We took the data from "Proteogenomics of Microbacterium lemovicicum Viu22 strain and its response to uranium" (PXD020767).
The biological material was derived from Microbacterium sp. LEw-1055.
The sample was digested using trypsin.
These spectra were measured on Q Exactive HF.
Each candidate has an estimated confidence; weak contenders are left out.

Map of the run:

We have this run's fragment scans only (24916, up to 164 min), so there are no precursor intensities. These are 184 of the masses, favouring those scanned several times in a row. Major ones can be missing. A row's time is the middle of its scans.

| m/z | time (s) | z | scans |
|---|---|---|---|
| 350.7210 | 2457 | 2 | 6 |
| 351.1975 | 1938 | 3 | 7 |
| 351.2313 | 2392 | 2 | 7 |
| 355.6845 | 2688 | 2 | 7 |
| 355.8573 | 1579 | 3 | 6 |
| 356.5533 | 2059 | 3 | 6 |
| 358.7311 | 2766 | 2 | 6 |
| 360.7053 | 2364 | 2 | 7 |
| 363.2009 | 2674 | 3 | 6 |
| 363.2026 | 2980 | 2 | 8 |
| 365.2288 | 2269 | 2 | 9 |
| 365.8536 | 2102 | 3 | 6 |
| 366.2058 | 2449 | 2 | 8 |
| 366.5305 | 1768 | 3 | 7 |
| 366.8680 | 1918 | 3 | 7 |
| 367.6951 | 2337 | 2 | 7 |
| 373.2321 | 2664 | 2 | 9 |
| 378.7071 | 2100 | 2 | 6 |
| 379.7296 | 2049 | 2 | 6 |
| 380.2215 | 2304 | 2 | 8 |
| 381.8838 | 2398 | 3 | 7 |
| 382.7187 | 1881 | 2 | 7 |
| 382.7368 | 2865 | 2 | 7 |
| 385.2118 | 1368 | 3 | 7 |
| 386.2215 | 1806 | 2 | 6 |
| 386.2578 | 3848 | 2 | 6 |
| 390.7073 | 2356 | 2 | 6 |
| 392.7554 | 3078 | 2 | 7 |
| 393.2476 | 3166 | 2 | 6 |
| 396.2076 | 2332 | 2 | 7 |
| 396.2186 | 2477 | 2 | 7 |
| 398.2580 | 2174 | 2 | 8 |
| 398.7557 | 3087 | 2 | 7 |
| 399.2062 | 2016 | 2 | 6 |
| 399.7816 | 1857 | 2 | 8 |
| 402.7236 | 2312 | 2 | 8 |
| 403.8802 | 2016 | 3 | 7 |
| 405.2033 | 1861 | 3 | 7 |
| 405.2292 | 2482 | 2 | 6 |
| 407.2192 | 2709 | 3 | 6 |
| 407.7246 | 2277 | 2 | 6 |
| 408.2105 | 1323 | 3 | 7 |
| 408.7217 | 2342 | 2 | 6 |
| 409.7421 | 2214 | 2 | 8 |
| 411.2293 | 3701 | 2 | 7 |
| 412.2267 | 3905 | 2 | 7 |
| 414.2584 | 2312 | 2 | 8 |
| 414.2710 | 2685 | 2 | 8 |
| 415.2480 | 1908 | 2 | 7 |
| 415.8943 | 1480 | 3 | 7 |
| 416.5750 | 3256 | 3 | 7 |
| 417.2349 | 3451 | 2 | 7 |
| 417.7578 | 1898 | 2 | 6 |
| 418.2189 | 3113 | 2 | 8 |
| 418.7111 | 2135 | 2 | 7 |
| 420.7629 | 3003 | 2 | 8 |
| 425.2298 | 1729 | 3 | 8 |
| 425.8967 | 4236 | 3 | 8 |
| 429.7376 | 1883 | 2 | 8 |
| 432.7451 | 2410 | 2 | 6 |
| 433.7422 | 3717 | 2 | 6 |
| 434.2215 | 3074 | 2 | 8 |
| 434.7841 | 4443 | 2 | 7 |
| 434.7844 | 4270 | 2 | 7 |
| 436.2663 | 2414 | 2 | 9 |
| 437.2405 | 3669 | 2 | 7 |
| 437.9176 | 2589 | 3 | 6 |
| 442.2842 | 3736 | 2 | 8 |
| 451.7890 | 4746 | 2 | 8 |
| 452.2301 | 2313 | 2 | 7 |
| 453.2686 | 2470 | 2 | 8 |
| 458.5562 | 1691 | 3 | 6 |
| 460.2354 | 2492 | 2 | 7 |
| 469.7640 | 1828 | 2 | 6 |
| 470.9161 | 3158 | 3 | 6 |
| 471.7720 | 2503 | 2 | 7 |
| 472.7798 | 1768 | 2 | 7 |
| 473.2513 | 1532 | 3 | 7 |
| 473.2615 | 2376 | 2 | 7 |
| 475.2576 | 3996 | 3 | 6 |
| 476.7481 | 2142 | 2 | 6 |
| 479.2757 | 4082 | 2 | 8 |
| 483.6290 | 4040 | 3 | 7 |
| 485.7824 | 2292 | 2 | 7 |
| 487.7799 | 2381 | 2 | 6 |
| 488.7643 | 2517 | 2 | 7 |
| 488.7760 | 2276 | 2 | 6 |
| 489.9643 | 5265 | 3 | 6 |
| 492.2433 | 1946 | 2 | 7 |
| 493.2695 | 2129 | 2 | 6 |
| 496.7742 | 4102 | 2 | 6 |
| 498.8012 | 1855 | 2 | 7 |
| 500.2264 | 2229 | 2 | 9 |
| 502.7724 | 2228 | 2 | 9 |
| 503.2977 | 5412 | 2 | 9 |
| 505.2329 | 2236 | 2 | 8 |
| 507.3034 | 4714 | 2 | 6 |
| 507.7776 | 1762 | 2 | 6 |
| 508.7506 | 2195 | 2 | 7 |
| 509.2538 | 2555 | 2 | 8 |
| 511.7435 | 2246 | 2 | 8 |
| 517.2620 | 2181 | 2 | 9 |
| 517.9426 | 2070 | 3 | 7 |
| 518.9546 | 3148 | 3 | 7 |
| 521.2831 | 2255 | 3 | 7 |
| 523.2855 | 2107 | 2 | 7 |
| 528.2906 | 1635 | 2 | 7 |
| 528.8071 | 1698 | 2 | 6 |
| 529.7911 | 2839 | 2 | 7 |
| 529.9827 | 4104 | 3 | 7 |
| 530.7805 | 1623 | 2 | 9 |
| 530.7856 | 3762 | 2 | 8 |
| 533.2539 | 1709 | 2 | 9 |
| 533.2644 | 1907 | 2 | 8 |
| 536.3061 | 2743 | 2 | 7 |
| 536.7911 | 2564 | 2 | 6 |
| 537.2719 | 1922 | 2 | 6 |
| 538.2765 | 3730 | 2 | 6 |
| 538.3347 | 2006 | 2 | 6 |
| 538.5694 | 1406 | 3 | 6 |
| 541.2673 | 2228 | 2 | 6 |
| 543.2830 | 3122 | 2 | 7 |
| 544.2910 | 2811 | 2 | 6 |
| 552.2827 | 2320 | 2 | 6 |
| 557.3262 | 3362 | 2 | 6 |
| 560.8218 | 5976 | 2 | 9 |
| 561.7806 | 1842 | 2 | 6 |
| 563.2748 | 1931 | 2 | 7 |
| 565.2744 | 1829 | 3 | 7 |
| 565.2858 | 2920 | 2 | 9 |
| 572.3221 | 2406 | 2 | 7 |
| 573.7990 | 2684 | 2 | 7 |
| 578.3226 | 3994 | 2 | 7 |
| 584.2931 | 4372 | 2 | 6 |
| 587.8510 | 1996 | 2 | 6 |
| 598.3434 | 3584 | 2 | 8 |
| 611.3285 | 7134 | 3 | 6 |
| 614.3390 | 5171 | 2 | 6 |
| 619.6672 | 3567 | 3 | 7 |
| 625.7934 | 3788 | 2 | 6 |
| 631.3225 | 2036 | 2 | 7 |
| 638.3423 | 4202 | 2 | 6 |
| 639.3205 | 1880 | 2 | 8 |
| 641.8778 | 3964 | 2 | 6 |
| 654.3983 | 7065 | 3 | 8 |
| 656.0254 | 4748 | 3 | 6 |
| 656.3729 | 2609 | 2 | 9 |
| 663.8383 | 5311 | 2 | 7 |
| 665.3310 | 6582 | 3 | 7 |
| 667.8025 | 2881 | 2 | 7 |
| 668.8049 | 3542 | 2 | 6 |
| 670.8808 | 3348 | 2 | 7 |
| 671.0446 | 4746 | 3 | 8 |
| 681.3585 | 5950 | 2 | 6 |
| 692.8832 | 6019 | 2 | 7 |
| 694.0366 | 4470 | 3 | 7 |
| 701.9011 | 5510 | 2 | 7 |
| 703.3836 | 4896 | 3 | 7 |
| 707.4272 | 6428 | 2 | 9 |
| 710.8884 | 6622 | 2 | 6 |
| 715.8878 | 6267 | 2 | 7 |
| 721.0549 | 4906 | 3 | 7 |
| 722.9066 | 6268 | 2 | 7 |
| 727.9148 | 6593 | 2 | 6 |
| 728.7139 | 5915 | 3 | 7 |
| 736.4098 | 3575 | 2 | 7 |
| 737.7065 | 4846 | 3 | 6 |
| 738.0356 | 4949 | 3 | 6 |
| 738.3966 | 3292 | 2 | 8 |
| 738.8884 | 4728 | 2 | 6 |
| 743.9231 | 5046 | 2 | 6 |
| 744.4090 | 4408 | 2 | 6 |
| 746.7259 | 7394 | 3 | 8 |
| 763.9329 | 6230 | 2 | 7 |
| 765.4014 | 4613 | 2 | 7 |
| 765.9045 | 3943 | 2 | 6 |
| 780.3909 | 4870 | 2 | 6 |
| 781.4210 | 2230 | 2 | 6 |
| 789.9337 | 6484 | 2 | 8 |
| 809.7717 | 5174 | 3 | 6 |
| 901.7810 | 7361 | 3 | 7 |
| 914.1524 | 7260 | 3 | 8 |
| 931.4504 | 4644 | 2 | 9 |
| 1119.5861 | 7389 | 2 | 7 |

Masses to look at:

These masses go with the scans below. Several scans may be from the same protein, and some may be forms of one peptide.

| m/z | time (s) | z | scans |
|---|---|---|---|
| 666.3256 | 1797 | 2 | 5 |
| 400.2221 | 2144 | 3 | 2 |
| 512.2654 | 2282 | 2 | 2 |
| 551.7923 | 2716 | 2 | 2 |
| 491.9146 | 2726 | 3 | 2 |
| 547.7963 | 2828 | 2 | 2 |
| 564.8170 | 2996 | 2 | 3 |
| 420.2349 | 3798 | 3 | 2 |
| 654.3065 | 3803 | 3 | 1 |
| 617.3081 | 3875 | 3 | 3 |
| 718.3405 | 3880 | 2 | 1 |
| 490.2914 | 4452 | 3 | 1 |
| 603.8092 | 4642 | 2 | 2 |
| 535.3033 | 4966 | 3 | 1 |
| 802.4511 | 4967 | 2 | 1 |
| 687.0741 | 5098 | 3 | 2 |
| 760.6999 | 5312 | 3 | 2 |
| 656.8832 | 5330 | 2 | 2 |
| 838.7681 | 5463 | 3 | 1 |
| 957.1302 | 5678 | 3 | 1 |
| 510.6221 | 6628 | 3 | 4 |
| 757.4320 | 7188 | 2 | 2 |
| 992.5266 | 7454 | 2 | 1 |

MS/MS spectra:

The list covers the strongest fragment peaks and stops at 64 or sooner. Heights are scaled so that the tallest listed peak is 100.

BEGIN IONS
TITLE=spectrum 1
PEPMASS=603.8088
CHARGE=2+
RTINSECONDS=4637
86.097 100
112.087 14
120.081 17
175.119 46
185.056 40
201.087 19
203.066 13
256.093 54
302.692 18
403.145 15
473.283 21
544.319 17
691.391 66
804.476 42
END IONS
Assignments: 86.097 (Imm-L/I), 691.391 (y7), 256.093 (b3-H2O), 175.119 (y1), 804.476 (y8), 185.056 (b2-H2O), 473.283 (y5), 201.087 (internal-AE), 120.081 (Imm-F), 544.319 (y6), 403.145 (b4), 112.087 (Imm-R-NH3), 203.066 (b2)
Candidate: DSAEIFAGAGLR (fair); alternatively DSAELFAGAGLR (speculative)

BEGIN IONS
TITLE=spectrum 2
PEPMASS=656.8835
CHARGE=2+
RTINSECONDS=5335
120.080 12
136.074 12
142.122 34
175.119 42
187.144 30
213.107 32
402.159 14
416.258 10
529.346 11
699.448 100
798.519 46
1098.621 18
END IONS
Assignments: 699.448 (y7), 798.519 (y8), 175.119 (y1), 187.144 (a2), 1098.621 (y11), 402.159 (internal-TGNE), 529.346 (y5), 416.258 (y4)
Candidate: LTGNEVGLLLGAR (firm)

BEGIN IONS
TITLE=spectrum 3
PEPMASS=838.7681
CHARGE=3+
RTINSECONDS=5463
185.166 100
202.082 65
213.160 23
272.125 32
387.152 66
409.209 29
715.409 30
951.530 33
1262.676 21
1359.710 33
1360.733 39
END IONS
Assignments: 185.166 (a2), 387.152 (internal-DGVD), 951.530 (y8), 272.125 (internal-DGV), 715.409 (y6), 409.209 (internal-PPVD), 213.160 (b2), 1262.676 (y11)
Candidate: VIDGVDVPDTGSPPVDHVGELLQR (tentative)

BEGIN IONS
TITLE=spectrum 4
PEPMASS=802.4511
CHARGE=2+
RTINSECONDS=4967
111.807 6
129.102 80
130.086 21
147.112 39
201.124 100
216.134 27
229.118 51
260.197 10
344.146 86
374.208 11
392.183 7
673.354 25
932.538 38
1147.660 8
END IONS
Assignments: 201.124 (a2), 344.146 (b3), 129.102 (y1-H2O), 229.118 (b2), 147.112 (y1), 932.538 (y8), 216.134 (internal-SK), 673.354 (internal-PIYVEA), 130.086 (y1-NH3), 374.208 (internal-PIY), 260.197 (y2), 1147.660 (y10), 392.183 (internal-YVE)
Candidate: DLDISKPIYVEAIK (good)

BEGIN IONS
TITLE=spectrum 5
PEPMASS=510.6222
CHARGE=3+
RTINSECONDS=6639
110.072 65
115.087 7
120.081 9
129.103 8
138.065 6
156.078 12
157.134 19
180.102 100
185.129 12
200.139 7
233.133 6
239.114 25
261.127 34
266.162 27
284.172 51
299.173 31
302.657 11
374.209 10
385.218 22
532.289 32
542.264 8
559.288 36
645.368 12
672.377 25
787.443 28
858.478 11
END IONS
Assignments: 110.072 (Imm-H), 284.172 (y2), 559.288 (b5), 261.127 (b2), 532.289 (y4), 299.173 (internal-LAN), 787.443 (y7), 266.162 (y2-H2O), 672.377 (b6), 239.114 (internal-TH), 385.218 (y3), 157.134 (internal-LA-CO), 185.129 (internal-LA), 645.368 (y5), 858.478 (y8), 374.209 (b3), 120.081 (Imm-F), 129.103 (y1-H2O), 542.264 (b5-NH3), 233.133 (a2)
Candidate: LM(+15.99)LANLAAALFTHK (firm)

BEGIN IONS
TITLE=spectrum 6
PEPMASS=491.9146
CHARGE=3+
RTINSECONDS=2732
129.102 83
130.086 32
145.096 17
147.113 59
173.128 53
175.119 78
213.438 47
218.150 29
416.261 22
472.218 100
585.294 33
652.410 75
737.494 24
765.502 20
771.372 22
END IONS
Assignments: 472.218 (b4), 175.119 (y1), 585.294 (b5), 416.261 (y3), 771.372 (b7)
Candidate: RDAEIADATDQLR (good)

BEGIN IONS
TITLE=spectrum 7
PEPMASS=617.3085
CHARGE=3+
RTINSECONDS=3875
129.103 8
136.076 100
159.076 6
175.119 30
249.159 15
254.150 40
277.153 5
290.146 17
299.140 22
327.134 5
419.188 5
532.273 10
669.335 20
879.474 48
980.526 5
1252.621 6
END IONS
Assignments: 136.076 (Imm-Y), 879.474 (y7), 254.150 (b3-H2O), 175.119 (y1), 299.140 (internal-YY-CO), 669.335 (y5), 290.146 (y2), 249.159 (internal-IY-CO), 532.273 (y4), 159.076 (b2), 1252.621 (y12), 980.526 (y8), 419.188 (y3), 277.153 (internal-IY), 327.134 (internal-YY)
Candidate: GTIYYGGSATPIHIEDR (firm)

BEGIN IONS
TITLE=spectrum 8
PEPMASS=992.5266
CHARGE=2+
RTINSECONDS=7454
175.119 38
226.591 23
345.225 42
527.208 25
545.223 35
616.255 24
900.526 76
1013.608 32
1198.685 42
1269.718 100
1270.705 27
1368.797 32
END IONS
Assignments: 1269.718 (y13), 900.526 (y9), 1198.685 (y12), 345.225 (y3), 175.119 (y1), 545.223 (b6), 1368.797 (y14), 1013.608 (y10), 527.208 (b6-H2O), 616.255 (b7)
Candidate: DADTAAAVANAIGSQLAVAVR (good)

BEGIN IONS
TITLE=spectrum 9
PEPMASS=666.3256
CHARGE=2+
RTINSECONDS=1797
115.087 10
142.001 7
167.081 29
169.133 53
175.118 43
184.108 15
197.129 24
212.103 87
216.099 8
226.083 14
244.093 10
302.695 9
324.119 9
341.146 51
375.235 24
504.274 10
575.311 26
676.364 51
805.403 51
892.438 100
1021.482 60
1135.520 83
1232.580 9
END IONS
Assignments: 892.438 (y8), 212.103 (internal-PN), 1135.520 (y10), 1021.482 (y9), 169.133 (a2), 676.364 (y6), 341.146 (internal-PNE), 805.403 (y7), 175.118 (y1), 575.311 (y5), 375.235 (y3), 197.129 (b2), 184.108 (internal-PN-CO), 226.083 (internal-NE-H2O), 244.093 (internal-NE), 504.274 (y4), 1232.580 (y11), 216.099 (internal-NE-CO)
Candidate: VPNESETAETVR (firm)

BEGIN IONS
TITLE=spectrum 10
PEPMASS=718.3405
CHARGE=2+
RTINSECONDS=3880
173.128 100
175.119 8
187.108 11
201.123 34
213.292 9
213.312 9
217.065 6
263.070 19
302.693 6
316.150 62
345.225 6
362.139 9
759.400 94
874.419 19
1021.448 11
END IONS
Assignments: 173.128 (a2), 759.400 (y7), 316.150 (b3), 201.123 (b2), 874.419 (y8), 263.070 (internal-M(+15.99)D), 362.139 (internal-DVM(+15.99)), 175.119 (y1), 345.225 (y3)
Candidate: SIDVM(+15.99)DPTSELGR (firm)

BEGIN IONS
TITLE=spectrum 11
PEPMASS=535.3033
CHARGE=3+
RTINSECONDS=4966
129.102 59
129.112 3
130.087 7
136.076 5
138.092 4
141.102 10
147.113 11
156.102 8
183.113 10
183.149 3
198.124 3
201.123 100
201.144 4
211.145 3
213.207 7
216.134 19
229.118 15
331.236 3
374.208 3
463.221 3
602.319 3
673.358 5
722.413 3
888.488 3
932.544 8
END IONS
The same neutral mass as scan 4, in a different charge state and at about the same time. The peaks in common include that scan's b2, y1 and y8.
Assignments: 201.123 (a2), 129.102 (y1-H2O), 216.134 (internal-SK), 229.118 (b2), 147.113 (y1), 932.544 (y8), 130.087 (y1-NH3), 136.076 (Imm-Y), 673.358 (internal-PIYVEA), 198.124 (internal-SK-H2O), 374.208 (internal-PIY), 602.319 (internal-PIYVE), 463.221 (internal-YVEA), 183.149 (internal-PI-CO), 331.236 (y3), 211.145 (internal-PI), 722.413 (y6)
Candidate: DLDISKPIYVEAIK (good)

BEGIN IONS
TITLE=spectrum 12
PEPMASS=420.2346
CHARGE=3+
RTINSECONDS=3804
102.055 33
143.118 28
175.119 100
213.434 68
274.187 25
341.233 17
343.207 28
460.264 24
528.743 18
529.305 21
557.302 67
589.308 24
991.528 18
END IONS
Assignments: 175.119 (y1), 557.302 (b5), 102.055 (Imm-E), 274.187 (y2), 589.308 (y4), 460.264 (y3), 529.305 (a5), 341.233 (b3)
Candidate: RLASELEWVR (firm)

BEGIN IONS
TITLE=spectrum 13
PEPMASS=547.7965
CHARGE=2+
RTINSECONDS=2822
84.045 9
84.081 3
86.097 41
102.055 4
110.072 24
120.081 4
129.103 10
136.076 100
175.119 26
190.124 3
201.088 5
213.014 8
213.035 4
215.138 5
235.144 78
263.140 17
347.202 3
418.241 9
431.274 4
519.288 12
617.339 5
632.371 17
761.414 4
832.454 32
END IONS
Assignments: 136.076 (Imm-Y), 235.144 (a2), 86.097 (Imm-L/I), 832.454 (y8), 175.119 (y1), 263.140 (b2), 632.371 (y6), 519.288 (y5), 418.241 (y4), 84.045 (Imm-E-H2O), 201.088 (internal-AE), 215.138 (internal-LT), 761.414 (y7), 102.055 (Imm-E), 347.202 (y3)
Candidate: YVAELTAATR (firm)

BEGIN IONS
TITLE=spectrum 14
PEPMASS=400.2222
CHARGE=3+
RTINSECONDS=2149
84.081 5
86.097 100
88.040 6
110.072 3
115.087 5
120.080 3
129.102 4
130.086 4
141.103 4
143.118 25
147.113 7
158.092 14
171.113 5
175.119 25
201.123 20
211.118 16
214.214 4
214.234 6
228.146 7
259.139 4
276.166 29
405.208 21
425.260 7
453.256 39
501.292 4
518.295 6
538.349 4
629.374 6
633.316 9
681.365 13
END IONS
Assignments: 86.097 (Imm-L/I), 453.256 (b5), 276.166 (y2), 175.119 (y1), 143.118 (internal-GI-CO), 405.208 (y3), 211.118 (b2-NH3), 158.092 (y1-NH3), 681.365 (b7), 633.316 (y5), 228.146 (b2), 425.260 (a5), 518.295 (y4), 88.040 (Imm-D), 171.113 (internal-GI), 259.139 (y2-NH3)
Candidate: ARPAGIDIETR (firm)

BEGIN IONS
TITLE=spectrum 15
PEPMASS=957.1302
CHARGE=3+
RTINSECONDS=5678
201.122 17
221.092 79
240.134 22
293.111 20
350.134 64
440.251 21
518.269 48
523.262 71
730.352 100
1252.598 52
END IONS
Assignments: 730.352 (y7), 221.092 (b2), 523.262 (internal-PRPGD), 350.134 (b3), 1252.598 (y12), 518.269 (y5), 240.134 (internal-PAA), 440.251 (internal-PAASL), 293.111 (internal-YE), 201.122 (internal-SL)
Candidate: GYEVEPAASLLPAGFDPRPGDPDNSAAR (tentative)

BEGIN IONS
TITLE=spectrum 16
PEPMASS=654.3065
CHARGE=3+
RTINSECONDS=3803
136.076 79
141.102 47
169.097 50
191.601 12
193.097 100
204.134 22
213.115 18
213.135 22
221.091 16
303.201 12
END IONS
Assignments: 193.097 (a2), 136.076 (Imm-Y), 169.097 (internal-PA), 141.102 (internal-PA-CO), 204.134 (y2), 221.091 (b2), 303.201 (y3)
Candidate: GYQPALDDEADQFHAVGK (tentative)

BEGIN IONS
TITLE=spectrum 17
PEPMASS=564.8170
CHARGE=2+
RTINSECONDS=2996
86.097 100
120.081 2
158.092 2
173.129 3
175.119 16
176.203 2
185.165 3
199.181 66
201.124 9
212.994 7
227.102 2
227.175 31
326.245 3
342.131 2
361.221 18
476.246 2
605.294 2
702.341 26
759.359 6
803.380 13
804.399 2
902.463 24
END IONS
Assignments: 86.097 (Imm-L/I), 199.181 (a2), 227.175 (b2), 702.341 (y6), 902.463 (y8), 361.221 (y3), 175.119 (y1), 803.380 (y7), 201.124 (internal-VT), 326.245 (b3), 173.129 (internal-VT-CO), 476.246 (y4), 227.102 (internal-PE), 605.294 (y5), 158.092 (y1-NH3), 342.131 (internal-PED)
Candidate: IIVTPEDSVR (firm)

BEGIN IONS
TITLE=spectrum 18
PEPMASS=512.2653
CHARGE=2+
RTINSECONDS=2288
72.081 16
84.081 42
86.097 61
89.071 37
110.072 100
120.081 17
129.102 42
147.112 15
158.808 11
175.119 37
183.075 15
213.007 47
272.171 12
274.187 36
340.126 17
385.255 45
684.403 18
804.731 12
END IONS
Assignments: 110.072 (Imm-H), 86.097 (Imm-L/I), 385.255 (y3), 175.119 (y1), 684.403 (y6), 340.126 (b3), 272.171 (y2)
Candidate: SDHALDLPR (firm)

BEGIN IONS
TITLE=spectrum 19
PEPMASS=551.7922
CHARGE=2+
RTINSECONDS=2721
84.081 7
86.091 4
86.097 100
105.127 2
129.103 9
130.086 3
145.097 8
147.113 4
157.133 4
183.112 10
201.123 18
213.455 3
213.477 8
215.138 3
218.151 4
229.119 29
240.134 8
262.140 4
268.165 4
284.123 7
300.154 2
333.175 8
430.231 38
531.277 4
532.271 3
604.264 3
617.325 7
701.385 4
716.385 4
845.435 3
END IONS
Assignments: 86.097 (Imm-L/I), 229.119 (internal-EV), 201.123 (y2-NH3), 129.103 (y1-H2O), 333.175 (y3), 240.134 (b3-H2O), 617.325 (y6), 84.081 (Imm-K-NH3), 218.151 (y2), 716.385 (y7), 147.113 (y1), 845.435 (y8), 130.086 (y1-NH3), 300.154 (internal-IDA)
Candidate: GSIEVNGIDAK (good)

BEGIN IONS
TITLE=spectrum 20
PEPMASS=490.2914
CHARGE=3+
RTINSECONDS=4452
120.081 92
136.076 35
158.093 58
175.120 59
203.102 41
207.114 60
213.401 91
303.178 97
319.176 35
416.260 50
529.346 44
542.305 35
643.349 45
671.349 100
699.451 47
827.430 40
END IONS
Compared with scan 2, the neutral mass is about 156.10 Da heavier. Recurring here: that scan's y1, y4, y5 and y7.
Assignments: 671.349 (b6), 303.178 (y3), 175.120 (y1), 158.093 (y1-NH3), 416.260 (y4), 699.451 (y7), 643.349 (a6), 529.346 (y5), 827.430 (b8), 542.305 (b5)
Candidate: RLTGNEVGLLLGAR (firm)

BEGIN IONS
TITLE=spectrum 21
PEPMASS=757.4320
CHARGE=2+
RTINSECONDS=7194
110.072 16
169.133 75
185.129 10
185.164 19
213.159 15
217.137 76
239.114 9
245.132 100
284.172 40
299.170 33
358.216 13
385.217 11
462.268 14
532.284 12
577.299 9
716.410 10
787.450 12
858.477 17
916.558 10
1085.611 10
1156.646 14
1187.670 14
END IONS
Against scan 5, the neutral mass is about 16.00 Da lighter. Shared peaks include scan 5's y2, y3, y4, y7 and y8. Moved by the same mass: that scan's b2 to 245.132, b3 to 358.216.
Assignments: 245.132 (b2), 217.137 (a2), 284.172 (y2), 299.170 (internal-LAN), 858.477 (y8), 110.072 (Imm-H), 1156.646 (y11), 358.216 (b3), 532.284 (y4), 787.450 (y7), 385.217 (y3), 716.410 (y6), 185.129 (internal-LA), 1085.611 (y10), 239.114 (internal-TH)
Candidate: LMLANLAAALFTHK (firm)

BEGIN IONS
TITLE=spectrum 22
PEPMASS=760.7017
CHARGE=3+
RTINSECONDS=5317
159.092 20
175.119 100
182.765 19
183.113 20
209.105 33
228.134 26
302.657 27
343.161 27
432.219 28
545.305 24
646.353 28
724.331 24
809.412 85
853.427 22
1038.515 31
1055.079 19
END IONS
Assignments: 175.119 (y1), 809.412 (y7), 209.105 (b2), 1038.515 (y9), 432.219 (y4), 646.353 (y6), 343.161 (internal-NDL), 545.305 (y5), 724.331 (b7-H2O)
Candidate: HADFASIGTNDLTQYTLAADR (good)

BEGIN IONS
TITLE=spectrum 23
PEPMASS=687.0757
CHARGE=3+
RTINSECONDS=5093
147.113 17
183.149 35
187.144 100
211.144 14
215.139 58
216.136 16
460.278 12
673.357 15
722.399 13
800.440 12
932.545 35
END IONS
Assignments: 187.144 (a2), 215.139 (b2), 183.149 (internal-PI-CO), 932.545 (y8), 147.113 (y1), 216.136 (internal-SK), 673.357 (internal-PIYVEA), 211.144 (internal-PI), 460.278 (y4)
Candidate: TLIKDLDISKPIYVEAIK (good)

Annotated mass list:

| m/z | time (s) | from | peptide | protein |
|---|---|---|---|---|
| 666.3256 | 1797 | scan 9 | VPNESETAETVR | - |
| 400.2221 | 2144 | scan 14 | ARPAGIDIETR | - |
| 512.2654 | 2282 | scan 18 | SDHALDLPR | - |
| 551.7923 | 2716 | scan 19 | GSIEVNGIDAK | - |
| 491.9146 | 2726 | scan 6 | RDAEIADATDQLR | - |
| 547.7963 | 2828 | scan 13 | YVAELTAATR | - |
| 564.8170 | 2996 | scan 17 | IIVTPEDSVR | - |
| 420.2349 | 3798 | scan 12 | RLASELEWVR | - |
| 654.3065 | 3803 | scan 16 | GYQPALDDEADQFHAVGK (uncertain) | - |
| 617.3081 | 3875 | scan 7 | GTIYYGGSATPIHIEDR | - |
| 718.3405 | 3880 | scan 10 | SIDVM(+15.99)DPTSELGR | - |
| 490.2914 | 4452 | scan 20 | RLTGNEVGLLLGAR | Phospho-sugar mutase (A0ACD4B9X1) |
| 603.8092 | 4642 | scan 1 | DSAEIFAGAGLR (I or L uncertain) | Phospho-sugar mutase (A0ACD4B9X1) |
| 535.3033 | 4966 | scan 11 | DLDISKPIYVEAIK | Succinate dehydrogenase iron-sulfur subunit (A0ACD4B9V7) |
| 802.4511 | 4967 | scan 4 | DLDISKPIYVEAIK | Succinate dehydrogenase iron-sulfur subunit (A0ACD4B9V7) |
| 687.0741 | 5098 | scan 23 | TLIKDLDISKPIYVEAIK | Succinate dehydrogenase iron-sulfur subunit (A0ACD4B9V7) |
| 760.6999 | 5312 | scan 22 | HADFASIGTNDLTQYTLAADR | - |
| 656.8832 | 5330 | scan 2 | LTGNEVGLLLGAR | Phospho-sugar mutase (A0ACD4B9X1) |
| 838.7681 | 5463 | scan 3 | VIDGVDVPDTGSPPVDHVGELLQR (uncertain) | - |
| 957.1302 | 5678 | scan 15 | GYEVEPAASLLPAGFDPRPGDPDNSAAR (uncertain) | - |
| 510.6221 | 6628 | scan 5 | LM(+15.99)LANLAAALFTHK | - |
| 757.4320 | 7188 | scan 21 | LMLANLAAALFTHK | - |
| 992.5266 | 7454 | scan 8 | DADTAAAVANAIGSQLAVAVR | - |

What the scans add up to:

- Scans 1, 2 and 20: 3 peptides of Phospho-sugar mutase (NMQ05_06335, A0ACD4B9X1, Microbacterium maritypicum). These scans cover residues 112-123 and 328-341 of its 556 residues.
- Scans 4, 11 and 23: 2 peptides of Succinate dehydrogenase iron-sulfur subunit (NMQ05_06185, A0ACD4B9V7, Microbacterium maritypicum). These scans cover residues 96-113 of its 255 residues.